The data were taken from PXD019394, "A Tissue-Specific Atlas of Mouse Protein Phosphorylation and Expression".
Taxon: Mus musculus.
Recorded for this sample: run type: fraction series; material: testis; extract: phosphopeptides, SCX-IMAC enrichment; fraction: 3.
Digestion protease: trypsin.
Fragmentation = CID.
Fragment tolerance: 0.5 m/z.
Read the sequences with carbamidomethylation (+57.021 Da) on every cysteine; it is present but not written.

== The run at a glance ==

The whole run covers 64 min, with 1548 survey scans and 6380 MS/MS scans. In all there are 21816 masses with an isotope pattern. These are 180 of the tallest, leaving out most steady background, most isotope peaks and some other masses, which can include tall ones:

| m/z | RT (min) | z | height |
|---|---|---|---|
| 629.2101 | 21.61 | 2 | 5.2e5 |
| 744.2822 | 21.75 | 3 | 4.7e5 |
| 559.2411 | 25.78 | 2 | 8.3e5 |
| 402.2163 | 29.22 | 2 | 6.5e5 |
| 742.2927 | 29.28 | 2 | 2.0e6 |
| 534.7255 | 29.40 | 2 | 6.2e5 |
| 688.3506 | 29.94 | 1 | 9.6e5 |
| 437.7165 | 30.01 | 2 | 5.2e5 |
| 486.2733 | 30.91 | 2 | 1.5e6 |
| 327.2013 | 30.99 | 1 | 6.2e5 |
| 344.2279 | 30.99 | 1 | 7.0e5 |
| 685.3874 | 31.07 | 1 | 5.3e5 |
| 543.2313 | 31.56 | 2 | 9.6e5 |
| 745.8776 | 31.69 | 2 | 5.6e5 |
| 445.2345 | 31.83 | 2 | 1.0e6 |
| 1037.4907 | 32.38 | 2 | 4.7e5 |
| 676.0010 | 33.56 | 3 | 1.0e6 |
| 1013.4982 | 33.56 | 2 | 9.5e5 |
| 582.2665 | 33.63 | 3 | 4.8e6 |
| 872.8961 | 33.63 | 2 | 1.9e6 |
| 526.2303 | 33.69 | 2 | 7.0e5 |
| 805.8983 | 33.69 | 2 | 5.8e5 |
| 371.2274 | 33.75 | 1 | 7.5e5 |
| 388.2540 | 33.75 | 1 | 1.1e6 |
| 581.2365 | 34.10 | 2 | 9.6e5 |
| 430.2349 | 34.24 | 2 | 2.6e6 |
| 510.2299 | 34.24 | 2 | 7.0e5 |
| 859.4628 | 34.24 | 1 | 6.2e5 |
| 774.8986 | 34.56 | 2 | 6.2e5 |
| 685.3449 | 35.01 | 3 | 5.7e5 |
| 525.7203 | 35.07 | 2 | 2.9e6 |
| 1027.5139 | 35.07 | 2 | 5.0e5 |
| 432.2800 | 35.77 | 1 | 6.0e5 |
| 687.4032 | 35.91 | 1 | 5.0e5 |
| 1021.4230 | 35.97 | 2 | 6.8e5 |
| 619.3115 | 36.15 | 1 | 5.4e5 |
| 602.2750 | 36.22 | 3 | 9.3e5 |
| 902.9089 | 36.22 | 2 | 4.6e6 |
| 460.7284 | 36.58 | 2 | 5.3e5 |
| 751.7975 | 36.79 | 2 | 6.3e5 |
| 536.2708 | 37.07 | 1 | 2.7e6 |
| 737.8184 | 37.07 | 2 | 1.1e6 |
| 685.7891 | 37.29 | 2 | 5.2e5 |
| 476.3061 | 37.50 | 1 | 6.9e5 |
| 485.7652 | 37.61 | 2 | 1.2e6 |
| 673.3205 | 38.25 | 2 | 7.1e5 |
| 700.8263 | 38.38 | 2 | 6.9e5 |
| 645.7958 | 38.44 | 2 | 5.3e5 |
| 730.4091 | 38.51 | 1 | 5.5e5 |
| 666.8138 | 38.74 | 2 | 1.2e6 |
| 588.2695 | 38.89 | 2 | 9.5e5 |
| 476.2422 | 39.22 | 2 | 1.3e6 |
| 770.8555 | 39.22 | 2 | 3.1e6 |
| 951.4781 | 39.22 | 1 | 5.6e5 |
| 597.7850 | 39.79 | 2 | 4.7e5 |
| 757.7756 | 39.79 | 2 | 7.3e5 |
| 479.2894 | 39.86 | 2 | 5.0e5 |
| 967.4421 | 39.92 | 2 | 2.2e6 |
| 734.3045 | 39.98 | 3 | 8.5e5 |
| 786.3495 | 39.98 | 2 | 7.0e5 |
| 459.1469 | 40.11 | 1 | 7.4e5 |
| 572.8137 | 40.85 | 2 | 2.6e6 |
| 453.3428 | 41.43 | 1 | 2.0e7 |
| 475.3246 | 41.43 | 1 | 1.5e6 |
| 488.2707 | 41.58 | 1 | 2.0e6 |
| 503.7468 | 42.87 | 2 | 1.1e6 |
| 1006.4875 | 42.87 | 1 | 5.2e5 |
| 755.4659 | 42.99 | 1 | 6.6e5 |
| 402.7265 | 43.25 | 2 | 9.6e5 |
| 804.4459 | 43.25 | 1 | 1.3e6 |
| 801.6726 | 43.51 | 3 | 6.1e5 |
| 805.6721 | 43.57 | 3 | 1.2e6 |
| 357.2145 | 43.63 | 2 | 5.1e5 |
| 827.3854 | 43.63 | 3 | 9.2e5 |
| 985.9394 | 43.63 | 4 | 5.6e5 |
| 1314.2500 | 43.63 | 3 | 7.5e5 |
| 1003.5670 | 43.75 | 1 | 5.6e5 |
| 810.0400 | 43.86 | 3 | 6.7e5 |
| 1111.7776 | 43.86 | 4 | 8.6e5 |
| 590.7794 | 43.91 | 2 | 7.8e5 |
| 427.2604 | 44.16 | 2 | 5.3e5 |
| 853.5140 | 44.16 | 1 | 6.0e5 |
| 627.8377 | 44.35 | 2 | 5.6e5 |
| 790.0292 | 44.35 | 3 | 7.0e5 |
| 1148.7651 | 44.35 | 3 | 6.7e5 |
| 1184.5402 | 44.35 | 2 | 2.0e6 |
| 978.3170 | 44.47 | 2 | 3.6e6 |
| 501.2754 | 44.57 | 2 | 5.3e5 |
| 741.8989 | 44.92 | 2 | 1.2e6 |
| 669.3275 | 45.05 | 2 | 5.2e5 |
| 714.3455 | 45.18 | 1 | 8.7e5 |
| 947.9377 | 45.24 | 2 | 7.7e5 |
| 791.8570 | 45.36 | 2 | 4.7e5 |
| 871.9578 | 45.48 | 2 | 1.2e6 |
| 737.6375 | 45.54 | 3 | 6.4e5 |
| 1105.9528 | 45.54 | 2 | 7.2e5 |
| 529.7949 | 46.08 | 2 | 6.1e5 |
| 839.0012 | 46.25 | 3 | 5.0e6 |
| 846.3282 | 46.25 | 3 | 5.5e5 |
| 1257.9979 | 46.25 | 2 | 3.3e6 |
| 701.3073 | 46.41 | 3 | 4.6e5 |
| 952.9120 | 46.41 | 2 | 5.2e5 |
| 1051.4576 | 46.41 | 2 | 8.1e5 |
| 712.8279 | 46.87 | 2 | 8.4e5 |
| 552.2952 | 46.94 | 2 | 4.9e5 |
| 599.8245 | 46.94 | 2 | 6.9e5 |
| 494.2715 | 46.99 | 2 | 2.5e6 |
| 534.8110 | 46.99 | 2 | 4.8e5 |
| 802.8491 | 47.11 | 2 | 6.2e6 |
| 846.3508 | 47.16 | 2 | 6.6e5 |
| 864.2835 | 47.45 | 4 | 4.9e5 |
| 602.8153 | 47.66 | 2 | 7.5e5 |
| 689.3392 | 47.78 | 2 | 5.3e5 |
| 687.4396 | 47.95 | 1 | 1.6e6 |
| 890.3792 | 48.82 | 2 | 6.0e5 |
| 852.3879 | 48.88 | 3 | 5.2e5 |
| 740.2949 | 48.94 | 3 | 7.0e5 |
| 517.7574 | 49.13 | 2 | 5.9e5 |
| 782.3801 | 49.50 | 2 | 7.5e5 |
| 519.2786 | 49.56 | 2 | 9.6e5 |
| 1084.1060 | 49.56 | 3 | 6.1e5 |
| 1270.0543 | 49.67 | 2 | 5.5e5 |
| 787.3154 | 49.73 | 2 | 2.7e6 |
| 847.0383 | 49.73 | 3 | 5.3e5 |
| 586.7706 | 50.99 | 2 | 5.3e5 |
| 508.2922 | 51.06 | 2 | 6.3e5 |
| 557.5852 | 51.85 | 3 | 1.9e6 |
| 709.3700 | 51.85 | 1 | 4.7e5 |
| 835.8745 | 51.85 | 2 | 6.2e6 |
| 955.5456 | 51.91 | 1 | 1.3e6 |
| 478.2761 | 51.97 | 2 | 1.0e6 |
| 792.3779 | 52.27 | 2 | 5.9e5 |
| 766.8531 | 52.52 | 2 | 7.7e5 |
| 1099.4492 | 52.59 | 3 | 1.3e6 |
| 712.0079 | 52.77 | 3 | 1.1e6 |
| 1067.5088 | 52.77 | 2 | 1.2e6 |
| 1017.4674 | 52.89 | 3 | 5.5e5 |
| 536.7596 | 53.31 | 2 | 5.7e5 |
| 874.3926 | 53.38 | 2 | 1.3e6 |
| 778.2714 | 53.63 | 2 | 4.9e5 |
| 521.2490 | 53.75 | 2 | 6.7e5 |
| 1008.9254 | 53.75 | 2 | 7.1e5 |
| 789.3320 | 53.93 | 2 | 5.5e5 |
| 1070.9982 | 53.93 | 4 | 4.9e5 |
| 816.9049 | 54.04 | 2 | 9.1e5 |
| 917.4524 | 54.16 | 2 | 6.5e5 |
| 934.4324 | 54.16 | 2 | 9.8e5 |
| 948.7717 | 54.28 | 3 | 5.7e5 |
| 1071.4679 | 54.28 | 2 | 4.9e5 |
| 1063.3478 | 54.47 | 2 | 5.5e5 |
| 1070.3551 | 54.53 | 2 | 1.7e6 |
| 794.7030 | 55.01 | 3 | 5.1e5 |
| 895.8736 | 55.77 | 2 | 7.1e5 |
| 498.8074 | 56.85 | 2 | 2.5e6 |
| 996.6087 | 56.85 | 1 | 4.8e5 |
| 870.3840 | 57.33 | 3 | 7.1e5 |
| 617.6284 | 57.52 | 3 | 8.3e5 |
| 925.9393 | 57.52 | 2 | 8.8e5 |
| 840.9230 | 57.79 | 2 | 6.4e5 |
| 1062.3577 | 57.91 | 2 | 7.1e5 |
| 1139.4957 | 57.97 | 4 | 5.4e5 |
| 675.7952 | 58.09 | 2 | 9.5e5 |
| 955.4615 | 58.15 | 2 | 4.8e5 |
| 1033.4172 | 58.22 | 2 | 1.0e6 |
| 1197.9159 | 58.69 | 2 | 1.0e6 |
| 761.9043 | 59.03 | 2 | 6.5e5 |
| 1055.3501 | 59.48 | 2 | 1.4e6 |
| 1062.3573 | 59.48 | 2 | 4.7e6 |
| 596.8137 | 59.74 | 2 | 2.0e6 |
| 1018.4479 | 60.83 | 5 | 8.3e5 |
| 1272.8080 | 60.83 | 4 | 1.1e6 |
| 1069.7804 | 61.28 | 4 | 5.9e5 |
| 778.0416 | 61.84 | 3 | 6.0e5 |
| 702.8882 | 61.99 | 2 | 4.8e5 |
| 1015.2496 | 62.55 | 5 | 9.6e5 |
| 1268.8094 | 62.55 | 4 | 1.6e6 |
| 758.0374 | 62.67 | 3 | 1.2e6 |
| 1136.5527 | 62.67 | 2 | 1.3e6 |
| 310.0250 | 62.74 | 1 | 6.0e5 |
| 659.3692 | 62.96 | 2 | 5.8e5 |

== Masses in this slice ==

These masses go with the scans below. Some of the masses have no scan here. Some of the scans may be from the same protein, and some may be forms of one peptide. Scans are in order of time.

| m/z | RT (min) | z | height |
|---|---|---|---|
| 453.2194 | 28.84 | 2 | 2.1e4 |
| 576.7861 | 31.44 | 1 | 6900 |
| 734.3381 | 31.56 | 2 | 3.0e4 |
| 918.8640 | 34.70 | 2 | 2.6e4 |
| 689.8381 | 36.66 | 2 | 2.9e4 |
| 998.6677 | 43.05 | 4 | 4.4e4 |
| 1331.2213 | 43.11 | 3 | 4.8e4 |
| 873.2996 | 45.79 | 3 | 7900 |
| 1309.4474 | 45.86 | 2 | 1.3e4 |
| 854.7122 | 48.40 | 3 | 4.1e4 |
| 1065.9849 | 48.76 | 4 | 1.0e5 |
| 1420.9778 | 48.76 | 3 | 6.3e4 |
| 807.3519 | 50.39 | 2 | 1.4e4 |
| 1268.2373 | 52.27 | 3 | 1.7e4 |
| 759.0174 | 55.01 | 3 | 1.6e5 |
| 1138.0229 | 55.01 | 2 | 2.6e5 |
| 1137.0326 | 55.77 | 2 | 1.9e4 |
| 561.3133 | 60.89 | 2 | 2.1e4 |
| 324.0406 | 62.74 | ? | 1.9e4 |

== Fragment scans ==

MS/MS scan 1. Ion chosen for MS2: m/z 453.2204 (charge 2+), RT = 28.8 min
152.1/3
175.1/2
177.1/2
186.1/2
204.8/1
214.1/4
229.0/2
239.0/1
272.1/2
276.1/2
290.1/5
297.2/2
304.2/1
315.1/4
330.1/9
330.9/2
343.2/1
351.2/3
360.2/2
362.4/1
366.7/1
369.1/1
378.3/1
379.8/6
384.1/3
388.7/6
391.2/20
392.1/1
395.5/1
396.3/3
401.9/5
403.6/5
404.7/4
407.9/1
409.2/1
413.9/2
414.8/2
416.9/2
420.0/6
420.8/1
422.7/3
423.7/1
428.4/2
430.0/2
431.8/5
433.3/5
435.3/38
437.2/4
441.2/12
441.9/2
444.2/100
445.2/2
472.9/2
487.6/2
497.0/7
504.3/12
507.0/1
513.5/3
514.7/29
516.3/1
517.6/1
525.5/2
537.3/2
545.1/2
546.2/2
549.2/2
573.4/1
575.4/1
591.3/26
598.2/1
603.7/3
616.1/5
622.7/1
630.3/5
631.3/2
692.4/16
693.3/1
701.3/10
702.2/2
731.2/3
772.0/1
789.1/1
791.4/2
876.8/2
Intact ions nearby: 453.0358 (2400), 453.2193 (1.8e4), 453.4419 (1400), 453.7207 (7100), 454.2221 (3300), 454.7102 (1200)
Best hit: [Carbamyl]-AVTSAEER
Conf.: fairly confident
Marked peaks:
- prec-18^2+, 444.2
- y5, 591.3
- y6, 692.4
- y4, 504.3
- y3, 433.3
- b2, 214.1
- b3, 315.1
- y7^2+, 396.3
- b4-18, 384.1
- y1, 175.1
- y6 isotope, 693.3

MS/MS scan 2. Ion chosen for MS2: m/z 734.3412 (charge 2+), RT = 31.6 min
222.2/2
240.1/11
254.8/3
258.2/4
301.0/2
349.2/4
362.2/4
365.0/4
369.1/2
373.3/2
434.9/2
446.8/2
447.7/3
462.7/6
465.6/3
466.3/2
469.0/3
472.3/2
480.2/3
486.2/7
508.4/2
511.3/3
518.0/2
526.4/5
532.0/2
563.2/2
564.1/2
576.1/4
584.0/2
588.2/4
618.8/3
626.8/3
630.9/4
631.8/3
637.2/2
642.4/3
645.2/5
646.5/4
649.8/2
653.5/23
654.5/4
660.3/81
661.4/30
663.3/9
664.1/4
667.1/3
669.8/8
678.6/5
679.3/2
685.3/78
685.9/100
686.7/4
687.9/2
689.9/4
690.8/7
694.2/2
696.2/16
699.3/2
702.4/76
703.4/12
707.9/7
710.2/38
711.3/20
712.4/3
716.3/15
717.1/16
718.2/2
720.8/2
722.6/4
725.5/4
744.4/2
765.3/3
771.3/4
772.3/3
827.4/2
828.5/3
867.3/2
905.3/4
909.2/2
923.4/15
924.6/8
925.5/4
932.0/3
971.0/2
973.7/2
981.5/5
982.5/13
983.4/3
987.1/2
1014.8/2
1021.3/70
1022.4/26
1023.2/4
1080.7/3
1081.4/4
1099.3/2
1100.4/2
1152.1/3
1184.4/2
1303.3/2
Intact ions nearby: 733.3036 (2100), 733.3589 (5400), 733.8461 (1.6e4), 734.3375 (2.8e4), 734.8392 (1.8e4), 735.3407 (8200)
Best hit: [Acetyl]-M[Oxidation]EKPPS[Phospho]PPPPPR
Conf.: confident
Marked peaks:
- y6, 660.3
- prec-98^2+, 685.3
- y9, 1021.3
- b6-98, 710.2
- y6 isotope, 661.4
- y9 isotope, 1022.4
- b6-98 isotope, 711.3
- y9-98, 923.4
- b7, 905.3
- b9-18, 1081.4
- b9, 1099.3
- b2-18, 301.0
- y7, 827.4
- y5, 563.2
- y3, 369.1
- y4, 466.3
- b9 isotope, 1100.4

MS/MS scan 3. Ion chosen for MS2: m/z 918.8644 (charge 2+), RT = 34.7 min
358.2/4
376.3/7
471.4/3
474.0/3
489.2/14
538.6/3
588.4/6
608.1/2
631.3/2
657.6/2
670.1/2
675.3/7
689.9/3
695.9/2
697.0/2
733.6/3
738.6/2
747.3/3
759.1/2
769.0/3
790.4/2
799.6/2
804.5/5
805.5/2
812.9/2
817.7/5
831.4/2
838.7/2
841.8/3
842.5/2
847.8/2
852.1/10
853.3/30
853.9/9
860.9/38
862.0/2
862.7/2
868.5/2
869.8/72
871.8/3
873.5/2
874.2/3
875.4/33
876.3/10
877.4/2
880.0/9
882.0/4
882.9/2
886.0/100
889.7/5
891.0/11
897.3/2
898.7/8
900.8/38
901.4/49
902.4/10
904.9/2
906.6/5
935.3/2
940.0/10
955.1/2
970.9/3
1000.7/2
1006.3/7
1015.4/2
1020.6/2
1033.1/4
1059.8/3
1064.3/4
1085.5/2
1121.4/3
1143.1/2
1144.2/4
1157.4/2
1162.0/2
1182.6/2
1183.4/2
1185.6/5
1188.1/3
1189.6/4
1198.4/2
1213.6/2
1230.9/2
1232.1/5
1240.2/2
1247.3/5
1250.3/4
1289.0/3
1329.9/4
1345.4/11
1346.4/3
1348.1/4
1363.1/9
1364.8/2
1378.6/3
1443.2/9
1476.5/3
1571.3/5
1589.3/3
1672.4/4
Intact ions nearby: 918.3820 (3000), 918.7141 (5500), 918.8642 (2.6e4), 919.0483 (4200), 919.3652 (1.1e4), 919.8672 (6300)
Best hit: DSGTMGS[Phospho]DSDESVIQTK
Conf.: fairly confident
Marked peaks:
- prec-98^2+, 869.8
- y16^2+, 860.9
- y4, 489.2
- y12, 1345.4
- b14-18, 1443.2
- y6, 675.3
- y9, 1006.3
- y3, 376.3
- y5, 588.4
- y7, 804.5
- b11-18, 1144.2
- b10, 1033.1
- y3-18, 358.2
- b16-18, 1672.4
- b11-98, 1064.3
- b13-98, 1250.3
- b15, 1589.3
- y10, 1121.4
- y13-98^2+, 689.9
- y13-98, 1378.6
- y13, 1476.5
- y12 isotope, 1346.4
- b5-18, 474.0
- b10-98, 935.3
- y7 isotope, 805.5

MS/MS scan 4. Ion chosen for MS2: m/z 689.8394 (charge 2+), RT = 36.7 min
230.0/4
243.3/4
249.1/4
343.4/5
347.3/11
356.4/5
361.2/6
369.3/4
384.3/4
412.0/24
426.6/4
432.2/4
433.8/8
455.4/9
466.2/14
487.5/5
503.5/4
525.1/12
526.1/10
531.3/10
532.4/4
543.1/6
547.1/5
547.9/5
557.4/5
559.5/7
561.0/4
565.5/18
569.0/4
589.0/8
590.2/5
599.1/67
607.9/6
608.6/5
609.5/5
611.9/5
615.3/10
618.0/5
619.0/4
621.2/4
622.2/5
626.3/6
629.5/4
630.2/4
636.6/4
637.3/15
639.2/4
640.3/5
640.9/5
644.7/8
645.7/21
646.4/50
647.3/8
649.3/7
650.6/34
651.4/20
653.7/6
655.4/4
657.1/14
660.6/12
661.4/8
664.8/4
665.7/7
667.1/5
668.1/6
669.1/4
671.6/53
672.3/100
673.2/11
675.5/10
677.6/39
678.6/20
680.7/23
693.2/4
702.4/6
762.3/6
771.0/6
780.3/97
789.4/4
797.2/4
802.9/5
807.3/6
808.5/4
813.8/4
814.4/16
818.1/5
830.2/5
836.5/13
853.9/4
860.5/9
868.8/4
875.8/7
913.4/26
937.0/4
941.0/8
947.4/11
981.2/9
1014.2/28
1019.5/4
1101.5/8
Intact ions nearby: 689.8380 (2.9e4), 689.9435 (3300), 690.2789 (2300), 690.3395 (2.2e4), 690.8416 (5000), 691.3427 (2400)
Best hit: LEQDISQVTSATS
Conf.: confident
Marked peaks:
- y8, 780.3
- b5, 599.1
- b9, 1014.2
- b8, 913.4
- prec-18^2+, 680.7
- b7, 814.4
- y5, 466.2
- b10, 1101.5
- y8-18, 762.3
- y6-18, 547.1
- b7-17, 797.2
- y7, 693.2

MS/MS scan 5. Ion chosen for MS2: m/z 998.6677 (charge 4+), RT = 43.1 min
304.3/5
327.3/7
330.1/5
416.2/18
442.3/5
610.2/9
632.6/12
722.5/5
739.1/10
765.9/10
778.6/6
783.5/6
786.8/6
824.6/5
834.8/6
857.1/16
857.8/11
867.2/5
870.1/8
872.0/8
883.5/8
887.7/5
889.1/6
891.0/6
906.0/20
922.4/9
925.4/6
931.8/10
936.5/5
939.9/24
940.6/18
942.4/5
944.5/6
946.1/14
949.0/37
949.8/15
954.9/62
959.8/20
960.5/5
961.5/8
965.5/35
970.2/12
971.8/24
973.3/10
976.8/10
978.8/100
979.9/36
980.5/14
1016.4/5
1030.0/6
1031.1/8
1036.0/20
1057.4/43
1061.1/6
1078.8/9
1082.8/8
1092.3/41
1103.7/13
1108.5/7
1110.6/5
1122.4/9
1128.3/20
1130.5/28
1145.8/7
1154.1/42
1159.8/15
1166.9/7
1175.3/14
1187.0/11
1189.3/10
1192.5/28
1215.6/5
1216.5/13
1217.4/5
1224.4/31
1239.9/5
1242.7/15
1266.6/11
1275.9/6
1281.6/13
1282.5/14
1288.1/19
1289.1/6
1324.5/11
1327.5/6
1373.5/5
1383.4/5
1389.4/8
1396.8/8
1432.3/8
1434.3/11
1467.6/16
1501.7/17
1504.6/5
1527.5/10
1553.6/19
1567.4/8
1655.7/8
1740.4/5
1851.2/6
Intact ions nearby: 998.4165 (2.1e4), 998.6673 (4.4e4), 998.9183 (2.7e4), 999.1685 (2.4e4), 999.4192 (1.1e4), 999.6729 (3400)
Best hit: SPEQPAESDT[Phospho]PS[Phospho]ELELSGHGPAAEASGAAGDPADADPATK isolated at M+1
Conf.: doubtful
Could also be: SPEQPAES[Phospho]DT[Phospho]PSELELSGHGPAAEASGAAGDPADADPATK isolated at M+1 (doubtful); SPEQPAES[Phospho]DTPS[Phospho]ELELSGHGPAAEASGAAGDPADADPATK isolated at M+1 (doubtful); SPEQPAESDT[Phospho]PSELELS[Phospho]GHGPAAEASGAAGDPADADPATK isolated at M+1 (doubtful)
Marked peaks, assuming the first:
- y11, 1057.4
- b23^2+, 1224.4
- y12, 1128.3
- b31^2+ or b32-98^2+, 1553.6
- y4, 416.2
- b29^2+, 1467.6
- b23-98^2+, 1175.3
- b25^2+, 1324.5
- b22^2+, 1189.3
- b7, 739.1
- b6, 610.2
- b10, 1122.4
- b27^2+, 1396.8
- b28^2+, 1432.3
- y25-18^2+, 1108.5
- y24^2+, 1061.1
- b25-98^2+, 1275.9
- b4, 442.3
- y9-18, 867.2
- y12-18, 1110.6
- b28-98^2+, 1383.4
- b24-98^2+, 1239.9
- b31-98^2+, 1504.6
- b23-18^2+, 1215.6

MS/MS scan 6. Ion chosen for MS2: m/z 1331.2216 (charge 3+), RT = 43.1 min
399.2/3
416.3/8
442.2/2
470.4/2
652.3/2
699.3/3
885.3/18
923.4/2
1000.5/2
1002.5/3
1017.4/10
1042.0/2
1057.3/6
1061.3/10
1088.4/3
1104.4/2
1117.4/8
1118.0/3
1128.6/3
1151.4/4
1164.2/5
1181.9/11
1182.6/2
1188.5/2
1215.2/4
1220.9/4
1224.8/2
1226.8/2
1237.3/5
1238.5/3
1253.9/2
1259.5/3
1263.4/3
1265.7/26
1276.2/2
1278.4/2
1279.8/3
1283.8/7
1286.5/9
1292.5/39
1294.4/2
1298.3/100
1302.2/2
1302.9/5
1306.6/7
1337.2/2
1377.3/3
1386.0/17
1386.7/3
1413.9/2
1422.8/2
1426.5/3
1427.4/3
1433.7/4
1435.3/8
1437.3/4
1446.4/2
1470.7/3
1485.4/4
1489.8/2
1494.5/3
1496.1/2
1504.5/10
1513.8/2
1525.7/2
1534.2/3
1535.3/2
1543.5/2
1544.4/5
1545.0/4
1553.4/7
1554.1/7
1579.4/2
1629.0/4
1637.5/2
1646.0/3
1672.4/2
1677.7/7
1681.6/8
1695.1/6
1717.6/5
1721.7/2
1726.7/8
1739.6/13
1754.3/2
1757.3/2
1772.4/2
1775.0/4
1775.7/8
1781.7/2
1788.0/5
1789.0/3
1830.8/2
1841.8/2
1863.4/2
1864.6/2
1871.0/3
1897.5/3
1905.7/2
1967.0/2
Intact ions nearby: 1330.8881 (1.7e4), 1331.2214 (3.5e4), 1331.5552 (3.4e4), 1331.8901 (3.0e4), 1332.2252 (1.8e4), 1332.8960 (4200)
Best hit: SPEQPAESDT[Phospho]PS[Phospho]ELELSGHGPAAEASGAAGDPADADPATK isolated at M+1
Conf.: leaning
Could also be: SPEQPAES[Phospho]DTPS[Phospho]ELELSGHGPAAEASGAAGDPADADPATK isolated at M+1 (doubtful); SPEQPAES[Phospho]DT[Phospho]PSELELSGHGPAAEASGAAGDPADADPATK isolated at M+1 (doubtful)
Marked peaks, assuming the first:
- prec-98^3+, 1298.3
- y9, 885.3
- y30-98^2+ or b12, 1386.0
- b15-18 or b36-98^2+, 1739.6
- y26^2+, 1181.9
- b31-98^2+, 1504.5
- y23^2+ or y31^3+, 1017.4
- y24^2+, 1061.3
- y30^2+, 1435.3
- y36^2+, 1775.7
- b35-98^2+, 1681.6
- y25^2+, 1117.4
- y35-98^2+, 1677.7
- y11, 1057.3
- b34^2+, 1695.1
- y28^2+, 1302.9
- y12, 1128.6
- y32-98^2+, 1534.2
- y7-18, 699.3
- y4-17, 399.2
- b34-98^2+, 1646.0
- b33^2+, 1637.5
- b16-98, 1772.4
- b30^2+, 1496.1
- b4, 442.2

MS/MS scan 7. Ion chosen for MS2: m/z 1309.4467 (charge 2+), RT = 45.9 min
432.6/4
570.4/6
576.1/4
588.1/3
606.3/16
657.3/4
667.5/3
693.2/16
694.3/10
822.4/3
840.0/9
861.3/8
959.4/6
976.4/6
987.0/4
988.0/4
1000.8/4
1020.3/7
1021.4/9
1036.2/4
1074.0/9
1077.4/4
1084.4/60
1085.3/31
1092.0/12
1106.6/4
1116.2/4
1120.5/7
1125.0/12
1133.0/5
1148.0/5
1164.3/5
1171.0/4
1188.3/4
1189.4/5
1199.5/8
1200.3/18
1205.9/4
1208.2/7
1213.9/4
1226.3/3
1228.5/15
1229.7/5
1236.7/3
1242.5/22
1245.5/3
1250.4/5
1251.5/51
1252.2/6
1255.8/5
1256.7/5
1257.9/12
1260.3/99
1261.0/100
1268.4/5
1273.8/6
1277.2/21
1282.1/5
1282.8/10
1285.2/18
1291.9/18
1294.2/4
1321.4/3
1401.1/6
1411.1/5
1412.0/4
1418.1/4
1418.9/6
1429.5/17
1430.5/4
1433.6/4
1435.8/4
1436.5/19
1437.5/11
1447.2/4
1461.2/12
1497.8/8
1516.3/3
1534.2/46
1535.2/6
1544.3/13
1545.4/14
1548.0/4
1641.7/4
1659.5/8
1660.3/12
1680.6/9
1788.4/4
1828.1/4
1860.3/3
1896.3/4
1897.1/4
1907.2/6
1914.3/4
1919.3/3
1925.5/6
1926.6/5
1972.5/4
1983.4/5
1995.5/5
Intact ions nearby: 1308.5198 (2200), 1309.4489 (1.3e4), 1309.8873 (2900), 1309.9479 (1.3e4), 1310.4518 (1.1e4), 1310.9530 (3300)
Best hit: GVDFES[Phospho]DEDDDDDPFM[Oxidation]SSSCPR
Conf.: confident
Marked peaks:
- prec-98^2+, 1260.3
- y9, 1084.4
- b13, 1534.2
- y9 isotope, 1085.3
- b13-98, 1436.5
- y12, 1429.5
- y6, 693.2
- y5, 606.3
- y13 isotope, 1545.4
- y13, 1544.3
- y19-98^2+, 1125.0
- b13-98 isotope, 1437.5
- b15-98, 1680.6
- y14, 1659.5
- b8-98, 861.3
- y10, 1199.5
- b9-98, 976.4
- b13 isotope, 1535.2
- b16, 1925.5
- b8, 959.4
- b10, 1189.4
- b16 isotope, 1926.6
- y12 isotope, 1430.5
- b12-98, 1321.4
- b13-18, 1516.3
- y5-18, 588.1

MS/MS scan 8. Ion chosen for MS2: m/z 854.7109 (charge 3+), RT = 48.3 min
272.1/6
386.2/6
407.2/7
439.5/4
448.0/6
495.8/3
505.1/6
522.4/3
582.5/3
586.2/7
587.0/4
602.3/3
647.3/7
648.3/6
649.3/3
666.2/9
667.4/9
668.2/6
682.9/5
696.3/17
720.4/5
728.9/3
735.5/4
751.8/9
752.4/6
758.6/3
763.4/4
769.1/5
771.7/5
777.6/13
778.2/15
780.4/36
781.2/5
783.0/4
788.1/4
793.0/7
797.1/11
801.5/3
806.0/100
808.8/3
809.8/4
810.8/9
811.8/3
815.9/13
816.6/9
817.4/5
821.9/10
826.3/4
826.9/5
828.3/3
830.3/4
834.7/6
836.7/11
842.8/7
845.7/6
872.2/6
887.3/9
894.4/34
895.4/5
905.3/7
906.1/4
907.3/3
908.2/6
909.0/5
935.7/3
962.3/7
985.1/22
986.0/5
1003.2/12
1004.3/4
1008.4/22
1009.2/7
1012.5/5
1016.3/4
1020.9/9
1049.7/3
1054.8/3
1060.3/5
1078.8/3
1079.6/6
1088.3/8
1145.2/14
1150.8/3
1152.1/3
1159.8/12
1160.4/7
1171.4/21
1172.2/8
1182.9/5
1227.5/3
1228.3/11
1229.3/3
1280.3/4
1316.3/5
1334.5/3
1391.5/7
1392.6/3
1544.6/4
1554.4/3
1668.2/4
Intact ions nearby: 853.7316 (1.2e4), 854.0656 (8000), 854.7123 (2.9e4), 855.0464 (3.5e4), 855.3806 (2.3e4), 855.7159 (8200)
Best hit: T[Phospho]PPPSDNTIGPAYYNPQFDYPK
Conf.: tentative
Could also be: TPPPS[Phospho]DNTIGPAYYNPQFDYPK (tentative)
Marked peaks, assuming the first:
- b21^3+, 806.0
- y13^2+, 780.4
- y7, 894.4
- b9-18, 985.1
- y8, 1008.4
- y9, 1171.4
- b13^2+, 696.3
- b14^2+, 778.2
- b9, 1003.2
- b20^2+ or b21-98^2+, 1159.8
- y6, 797.1
- b12, 1228.3
- y14^2+, 836.7
- prec-98^3+, 821.9
- b18^2+, 1020.9
- y15^2+, 887.3
- y12^2+, 751.8
- b10-98, 962.3
- b9-98, 905.3
- y8 isotope, 1009.2
- b13, 1391.5
- y3, 407.2
- b8-18, 872.2
- b10, 1060.3
- y7 isotope, 895.4
- b9-18 isotope, 986.0
- b9 isotope, 1004.3
- b9-98 isotope, 906.1
- b14-98^2+, 728.9
- b13 isotope, 1392.6
- b14, 1554.4
- y10, 1334.5
- b12 isotope, 1229.3

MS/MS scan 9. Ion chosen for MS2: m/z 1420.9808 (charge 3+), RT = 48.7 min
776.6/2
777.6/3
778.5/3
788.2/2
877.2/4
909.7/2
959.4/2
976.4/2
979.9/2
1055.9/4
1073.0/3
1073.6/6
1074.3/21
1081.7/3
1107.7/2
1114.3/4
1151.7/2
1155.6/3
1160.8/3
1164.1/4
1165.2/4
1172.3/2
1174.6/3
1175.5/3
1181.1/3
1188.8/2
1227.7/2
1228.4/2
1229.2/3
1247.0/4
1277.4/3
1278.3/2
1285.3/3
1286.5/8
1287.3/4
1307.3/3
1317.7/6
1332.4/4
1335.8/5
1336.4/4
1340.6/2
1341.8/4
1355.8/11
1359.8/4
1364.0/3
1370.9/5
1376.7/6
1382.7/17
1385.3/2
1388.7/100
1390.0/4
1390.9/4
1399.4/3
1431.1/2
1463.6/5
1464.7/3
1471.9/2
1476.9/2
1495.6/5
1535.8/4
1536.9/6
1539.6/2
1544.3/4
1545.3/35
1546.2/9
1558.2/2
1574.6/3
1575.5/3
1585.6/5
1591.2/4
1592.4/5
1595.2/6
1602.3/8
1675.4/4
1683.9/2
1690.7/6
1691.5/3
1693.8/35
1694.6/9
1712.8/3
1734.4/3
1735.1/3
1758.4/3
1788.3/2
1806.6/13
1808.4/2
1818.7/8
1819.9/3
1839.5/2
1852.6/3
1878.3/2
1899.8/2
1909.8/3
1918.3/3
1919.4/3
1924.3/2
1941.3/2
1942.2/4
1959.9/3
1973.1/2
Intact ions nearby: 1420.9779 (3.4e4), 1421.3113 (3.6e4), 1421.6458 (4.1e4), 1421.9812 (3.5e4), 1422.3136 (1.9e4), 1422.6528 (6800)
Best hit: ALGS[Phospho]LEGS[Phospho]PSLPDQDKADCIEVQVQSSDTPVTQTTEAVK
Conf.: fairly confident
Marked peaks:
- prec-98^3+, 1388.7
- y28^2+, 1545.3
- y31^2+, 1693.8
- b11-98, 1074.3
- y17, 1818.7
- y13, 1376.7
- y10, 1073.6
- y16, 1690.7
- y14, 1463.6
- y8, 877.2
- y16 isotope, 1691.5
- y11, 1174.6
- b33-98^2+, 1758.4
- y14 isotope, 1464.7
- y9, 976.4

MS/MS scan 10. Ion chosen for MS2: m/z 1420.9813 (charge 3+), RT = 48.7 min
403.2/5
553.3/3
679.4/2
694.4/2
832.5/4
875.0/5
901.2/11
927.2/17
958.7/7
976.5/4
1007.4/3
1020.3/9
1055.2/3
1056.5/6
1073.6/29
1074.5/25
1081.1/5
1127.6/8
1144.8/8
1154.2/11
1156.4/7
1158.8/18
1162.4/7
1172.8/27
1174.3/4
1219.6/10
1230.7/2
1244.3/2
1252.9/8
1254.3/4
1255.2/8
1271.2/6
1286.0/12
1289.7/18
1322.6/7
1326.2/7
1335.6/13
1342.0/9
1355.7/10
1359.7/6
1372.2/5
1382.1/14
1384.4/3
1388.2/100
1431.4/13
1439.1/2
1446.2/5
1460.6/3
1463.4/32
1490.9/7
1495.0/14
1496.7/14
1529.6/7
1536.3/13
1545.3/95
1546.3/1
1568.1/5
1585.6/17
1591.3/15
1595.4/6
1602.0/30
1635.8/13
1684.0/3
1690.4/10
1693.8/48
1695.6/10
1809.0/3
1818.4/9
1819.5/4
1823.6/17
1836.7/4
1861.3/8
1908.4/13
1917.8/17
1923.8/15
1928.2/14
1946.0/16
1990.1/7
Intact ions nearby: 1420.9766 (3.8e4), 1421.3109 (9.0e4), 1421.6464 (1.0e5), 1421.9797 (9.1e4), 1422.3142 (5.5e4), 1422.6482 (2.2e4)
Same precursor as scan 9 and at about the same time. Recurring here: that scan's y9, y10, y14, y28^2+ and y31^2+.
Best hit: ALGS[Phospho]LEGS[Phospho]PSLPDQDKADCIEVQVQSSDTPVTQTTEAVK
Conf.: fairly confident
Marked peaks:
- prec-98^3+, 1388.2
- y28^2+, 1545.3
- y31^2+, 1693.8
- y14, 1463.4
- y29^2+, 1602.0
- y10, 1073.6
- y12, 1289.7
- y18, 1917.8
- b29-18^2+, 1585.6
- b36-98^2+ or b18-18, 1923.8
- y27^2+, 1496.7
- b24^2+, 1335.6
- y28-18^2+, 1536.3
- b35^2+, 1908.4
- b23^2+, 1286.0
- y34-18^2+, 1861.3
- y37-98^2+, 1990.1
- b15-98, 1529.6
- y10-17, 1056.5
- y9, 976.5
- b34-98^2+, 1809.0
- b13, 1384.4
- b6-98, 553.3

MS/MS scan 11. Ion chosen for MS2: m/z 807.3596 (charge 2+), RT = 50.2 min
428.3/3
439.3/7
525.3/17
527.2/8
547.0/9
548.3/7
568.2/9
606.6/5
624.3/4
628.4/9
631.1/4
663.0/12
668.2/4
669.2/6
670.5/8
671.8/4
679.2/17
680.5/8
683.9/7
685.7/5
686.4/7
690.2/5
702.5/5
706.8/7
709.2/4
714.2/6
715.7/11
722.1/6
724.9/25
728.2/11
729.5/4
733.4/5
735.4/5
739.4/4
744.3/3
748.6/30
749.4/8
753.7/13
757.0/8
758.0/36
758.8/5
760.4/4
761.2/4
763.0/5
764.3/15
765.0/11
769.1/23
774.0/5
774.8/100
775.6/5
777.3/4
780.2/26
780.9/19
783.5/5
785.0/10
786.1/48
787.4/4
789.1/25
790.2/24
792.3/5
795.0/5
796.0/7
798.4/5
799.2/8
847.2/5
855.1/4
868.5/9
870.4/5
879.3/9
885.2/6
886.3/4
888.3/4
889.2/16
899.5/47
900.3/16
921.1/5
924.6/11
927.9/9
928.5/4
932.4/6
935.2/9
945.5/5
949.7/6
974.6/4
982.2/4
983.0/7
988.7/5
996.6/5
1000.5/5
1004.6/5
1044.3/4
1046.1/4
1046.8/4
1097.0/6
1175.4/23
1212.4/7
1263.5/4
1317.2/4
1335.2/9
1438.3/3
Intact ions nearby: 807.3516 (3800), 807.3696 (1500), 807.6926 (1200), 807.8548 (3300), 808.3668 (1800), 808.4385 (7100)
Best hit: none found

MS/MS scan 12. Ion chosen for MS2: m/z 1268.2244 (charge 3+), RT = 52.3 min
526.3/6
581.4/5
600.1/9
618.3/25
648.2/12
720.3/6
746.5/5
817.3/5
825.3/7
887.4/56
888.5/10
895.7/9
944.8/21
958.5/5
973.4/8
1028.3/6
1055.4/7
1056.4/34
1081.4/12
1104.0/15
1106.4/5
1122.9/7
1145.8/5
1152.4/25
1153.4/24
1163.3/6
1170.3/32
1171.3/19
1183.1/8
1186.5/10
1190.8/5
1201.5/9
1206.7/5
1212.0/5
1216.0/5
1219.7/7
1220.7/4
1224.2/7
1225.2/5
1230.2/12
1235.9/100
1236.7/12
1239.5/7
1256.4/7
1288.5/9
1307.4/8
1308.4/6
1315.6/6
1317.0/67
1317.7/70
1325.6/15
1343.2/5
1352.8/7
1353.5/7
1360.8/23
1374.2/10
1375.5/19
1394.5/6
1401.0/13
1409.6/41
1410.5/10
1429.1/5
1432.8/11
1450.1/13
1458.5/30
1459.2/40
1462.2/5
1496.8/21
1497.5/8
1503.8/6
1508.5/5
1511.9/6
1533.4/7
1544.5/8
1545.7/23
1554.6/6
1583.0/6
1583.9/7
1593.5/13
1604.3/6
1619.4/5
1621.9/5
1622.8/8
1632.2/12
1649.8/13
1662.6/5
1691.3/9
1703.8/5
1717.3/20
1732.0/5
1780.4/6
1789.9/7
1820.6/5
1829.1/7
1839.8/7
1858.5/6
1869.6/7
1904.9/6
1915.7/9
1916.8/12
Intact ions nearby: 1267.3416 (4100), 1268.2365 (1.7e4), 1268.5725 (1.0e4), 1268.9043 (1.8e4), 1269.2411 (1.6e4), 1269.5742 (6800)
Best hit: ASVLGLGDGEEAAPPLRS[Phospho]DPEGGDS[Phospho]PLPAPGDPLTCK
Conf.: fairly confident
Marked peaks:
- prec-98^3+, 1235.9
- y24^2+, 1317.0
- y8, 887.4
- b29-98^2+, 1409.6
- b13, 1170.3
- b30-98^2+ or b29^2+, 1458.5
- y5, 618.3
- y29^2+, 1545.7
- y18^2+, 944.8
- y29-98^2+, 1496.8
- b13 isotope, 1171.3
- b27-98^2+, 1325.6
- b32^2+, 1593.5
- b29-17^2+ or b29-18^2+, 1450.1
- b19 isotope, 1916.8
- y31^2+, 1632.2
- b12-18, 1081.4
- y13, 1432.8
- y8 isotope, 888.5
- b28-98^2+, 1374.2
- y18-98^2+ or y17^2+, 895.7
- y5-18, 600.1
- b19, 1915.7
- y25^2+, 1352.8
- y10, 1055.4
- y19-98, 1904.9

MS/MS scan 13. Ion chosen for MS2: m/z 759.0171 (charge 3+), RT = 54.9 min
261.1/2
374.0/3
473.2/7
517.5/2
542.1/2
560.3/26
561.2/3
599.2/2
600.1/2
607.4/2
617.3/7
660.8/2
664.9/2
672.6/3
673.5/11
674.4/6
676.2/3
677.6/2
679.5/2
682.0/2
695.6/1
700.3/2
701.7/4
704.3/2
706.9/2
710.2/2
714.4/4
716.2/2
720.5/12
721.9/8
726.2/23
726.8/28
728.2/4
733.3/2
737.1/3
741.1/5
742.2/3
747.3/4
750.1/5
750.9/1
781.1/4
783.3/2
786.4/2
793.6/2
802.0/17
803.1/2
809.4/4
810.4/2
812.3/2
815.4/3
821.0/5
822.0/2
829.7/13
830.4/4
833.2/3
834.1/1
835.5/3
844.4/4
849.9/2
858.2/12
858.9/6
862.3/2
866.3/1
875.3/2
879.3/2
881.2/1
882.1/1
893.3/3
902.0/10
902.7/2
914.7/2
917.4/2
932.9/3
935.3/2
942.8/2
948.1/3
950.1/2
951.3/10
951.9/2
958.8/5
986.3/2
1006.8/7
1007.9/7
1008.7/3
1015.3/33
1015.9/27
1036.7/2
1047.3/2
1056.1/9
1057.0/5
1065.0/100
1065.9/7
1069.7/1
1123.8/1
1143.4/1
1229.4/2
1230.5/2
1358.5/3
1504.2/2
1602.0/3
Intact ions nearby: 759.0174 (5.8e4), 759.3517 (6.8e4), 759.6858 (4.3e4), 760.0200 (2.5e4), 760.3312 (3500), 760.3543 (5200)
Best hit: FIIGSVSEDNS[Phospho]EDEISNLVK
Conf.: fairly confident
Marked peaks:
- b18^2+, 1015.3
- prec-98^3+, 726.8
- y5, 560.3
- b14^2+, 802.0
- y14^2+, 829.7
- b15^2+, 858.2
- y6, 673.5
- b16^2+, 902.0
- y17^2+, 951.3
- b19-18^2+ or y19-17^2+, 1056.1
- y12^2+, 721.9
- y4, 473.2
- y18^2+, 1007.9
- b6, 617.3
- y6 isotope, 674.4
- y14-98^2+, 781.1
- b15-98^2+, 809.4
- b12, 1358.5
- y5 isotope, 561.2
- b8-18, 815.4
- b7, 704.3
- y8, 917.4
- b2, 261.1
- y13^2+, 786.4
- y10^2+, 607.4

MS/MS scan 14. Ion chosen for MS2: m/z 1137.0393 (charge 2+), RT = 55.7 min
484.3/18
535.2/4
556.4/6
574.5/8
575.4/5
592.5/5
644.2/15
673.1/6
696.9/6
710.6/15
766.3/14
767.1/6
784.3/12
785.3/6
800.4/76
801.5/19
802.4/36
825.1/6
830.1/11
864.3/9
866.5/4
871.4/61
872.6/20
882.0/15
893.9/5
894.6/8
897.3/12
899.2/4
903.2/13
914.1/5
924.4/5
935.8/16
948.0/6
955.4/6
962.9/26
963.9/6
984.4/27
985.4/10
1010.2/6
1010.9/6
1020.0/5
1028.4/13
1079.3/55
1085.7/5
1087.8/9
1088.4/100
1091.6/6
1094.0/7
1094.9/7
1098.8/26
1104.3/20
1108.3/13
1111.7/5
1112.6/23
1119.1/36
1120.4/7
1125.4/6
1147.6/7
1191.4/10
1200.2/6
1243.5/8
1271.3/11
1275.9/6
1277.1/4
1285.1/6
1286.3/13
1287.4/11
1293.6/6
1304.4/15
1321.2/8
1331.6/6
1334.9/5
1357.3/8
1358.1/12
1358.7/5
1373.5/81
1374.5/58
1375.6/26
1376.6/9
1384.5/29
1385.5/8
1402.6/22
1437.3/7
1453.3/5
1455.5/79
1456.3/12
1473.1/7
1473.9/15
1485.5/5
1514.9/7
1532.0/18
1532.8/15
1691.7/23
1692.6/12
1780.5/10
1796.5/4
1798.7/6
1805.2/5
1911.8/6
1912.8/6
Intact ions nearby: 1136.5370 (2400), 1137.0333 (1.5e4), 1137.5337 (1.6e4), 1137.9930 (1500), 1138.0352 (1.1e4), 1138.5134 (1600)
Best hit: T[Phospho]WTLCGTPEYLAPEVIQSK
Conf.: tentative
Could also be: TWT[Phospho]LCGTPEYLAPEVIQSK (doubtful)
Marked peaks, assuming the first:
- prec-98^2+, 1088.4
- y12, 1373.5
- b12-18, 1455.5
- y7, 800.4
- y8, 871.4
- y12 isotope, 1374.5
- b7-98, 802.4
- b11-18, 1384.5
- y9, 984.4
- y15, 1691.7
- b11, 1402.6
- y8 isotope, 872.6
- y7 isotope, 801.5
- b4-98, 484.3
- b11-98, 1304.4
- b5-98, 644.2
- y14^2+, 766.3
- b9-98, 1028.4
- y16^2+, 903.2
- b9-18, 1108.3
- y15 isotope, 1692.6
- y9 isotope, 985.4
- b10-98, 1191.4
- y10^2+ or y5, 574.5
- b11-18 isotope, 1385.5
- y14-17, 1514.9
- y10, 1147.6
- b16 isotope, 1912.8
- b16, 1911.8
- b15, 1798.7
- y5-18, 556.4
- b8-98, 899.2

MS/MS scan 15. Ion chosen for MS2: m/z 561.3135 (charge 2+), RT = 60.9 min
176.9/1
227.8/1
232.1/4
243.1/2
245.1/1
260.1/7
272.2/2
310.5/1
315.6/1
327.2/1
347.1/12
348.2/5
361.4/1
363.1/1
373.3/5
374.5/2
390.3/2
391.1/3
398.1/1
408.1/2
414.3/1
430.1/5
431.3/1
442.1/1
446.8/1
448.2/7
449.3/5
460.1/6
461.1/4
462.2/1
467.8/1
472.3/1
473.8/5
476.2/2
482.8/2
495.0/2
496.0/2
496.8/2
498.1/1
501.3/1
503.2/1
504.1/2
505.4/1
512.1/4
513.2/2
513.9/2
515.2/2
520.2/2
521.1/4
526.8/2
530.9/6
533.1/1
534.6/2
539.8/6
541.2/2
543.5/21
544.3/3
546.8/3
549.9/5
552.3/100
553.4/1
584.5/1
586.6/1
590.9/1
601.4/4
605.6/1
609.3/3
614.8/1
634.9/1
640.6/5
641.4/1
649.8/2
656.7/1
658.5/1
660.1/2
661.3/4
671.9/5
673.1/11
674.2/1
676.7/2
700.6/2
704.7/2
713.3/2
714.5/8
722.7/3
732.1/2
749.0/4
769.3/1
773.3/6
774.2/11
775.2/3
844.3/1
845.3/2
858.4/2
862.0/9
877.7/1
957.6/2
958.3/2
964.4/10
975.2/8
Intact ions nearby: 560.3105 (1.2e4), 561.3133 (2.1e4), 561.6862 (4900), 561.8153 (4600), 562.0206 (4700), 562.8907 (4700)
Best hit: [Carbamyl]-NSYLEVLLK
Conf.: fairly confident
Marked peaks:
- prec-18^2+, 552.3
- y8, 964.4
- y6, 714.5
- b8, 975.2
- y2, 260.1
- y3, 373.3
- y5, 601.4
- b4, 521.1
- b3-17, 391.1

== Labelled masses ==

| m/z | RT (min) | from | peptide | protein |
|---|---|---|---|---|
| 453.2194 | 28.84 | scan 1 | [Carbamyl]-AVTSAEER | Akap12 |
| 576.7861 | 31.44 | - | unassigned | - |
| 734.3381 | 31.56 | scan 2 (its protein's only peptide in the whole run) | [Acetyl]-M[Oxidation]EKPPS[Phospho]PPPPPR | Txnrd3 (rests on one peptide) |
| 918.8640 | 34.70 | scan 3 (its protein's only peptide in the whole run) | DSGTMGS[Phospho]DSDESVIQTK | Ifih1 (rests on one peptide) |
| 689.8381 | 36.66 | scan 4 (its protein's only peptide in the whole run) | LEQDISQVTSATS | UPF0449 protein C19orf25 homolog (Q9D7E4) (rests on one peptide) |
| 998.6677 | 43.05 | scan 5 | SPEQPAESDT[Phospho]PS[Phospho]ELELSGHGPAAEASGAAGDPADADPATK isolated at M+1 (only a guess) | Akap12, if the peptide is right |
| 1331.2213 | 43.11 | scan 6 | SPEQPAESDT[Phospho]PS[Phospho]ELELSGHGPAAEASGAAGDPADADPATK isolated at M+1 (site uncertain) | Akap12 |
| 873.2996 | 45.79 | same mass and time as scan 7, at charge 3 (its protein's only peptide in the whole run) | GVDFES[Phospho]DEDDDDDPFM[Oxidation]SSSCPR | Mre11 (rests on one peptide) |
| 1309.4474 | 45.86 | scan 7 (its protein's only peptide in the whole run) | GVDFES[Phospho]DEDDDDDPFM[Oxidation]SSSCPR | Mre11 (rests on one peptide) |
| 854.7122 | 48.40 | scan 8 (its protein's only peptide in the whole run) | T[Phospho]PPPSDNTIGPAYYNPQFDYPK (site uncertain) | Stpg2 (rests on one peptide) |
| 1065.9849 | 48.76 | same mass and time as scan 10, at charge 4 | ALGS[Phospho]LEGS[Phospho]PSLPDQDKADCIEVQVQSSDTPVTQTTEAVK | Akap12 |
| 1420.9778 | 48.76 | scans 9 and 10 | ALGS[Phospho]LEGS[Phospho]PSLPDQDKADCIEVQVQSSDTPVTQTTEAVK | Akap12 |
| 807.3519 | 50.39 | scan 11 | unassigned | - |
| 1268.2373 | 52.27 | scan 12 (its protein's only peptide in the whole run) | ASVLGLGDGEEAAPPLRS[Phospho]DPEGGDS[Phospho]PLPAPGDPLTCK | Znf687 (rests on one peptide) |
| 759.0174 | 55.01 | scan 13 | FIIGSVSEDNS[Phospho]EDEISNLVK | Acaca |
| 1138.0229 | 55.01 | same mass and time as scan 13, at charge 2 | FIIGSVSEDNS[Phospho]EDEISNLVK | Acaca |
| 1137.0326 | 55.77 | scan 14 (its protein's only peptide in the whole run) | T[Phospho]WTLCGTPEYLAPEVIQSK (site uncertain) | Prkx (rests on one peptide) |
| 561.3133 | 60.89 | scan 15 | [Carbamyl]-NSYLEVLLK | Pdia6 |
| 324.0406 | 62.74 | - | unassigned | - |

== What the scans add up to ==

- Scans 1, 6, 9 and 10: 3 peptides of A-kinase anchor protein 12 (Akap12, Q9WTQ5). These scans cover residues 11-50, 882-889 and 1348-1386 of its 1684 residues. Scan 5 may belong here too.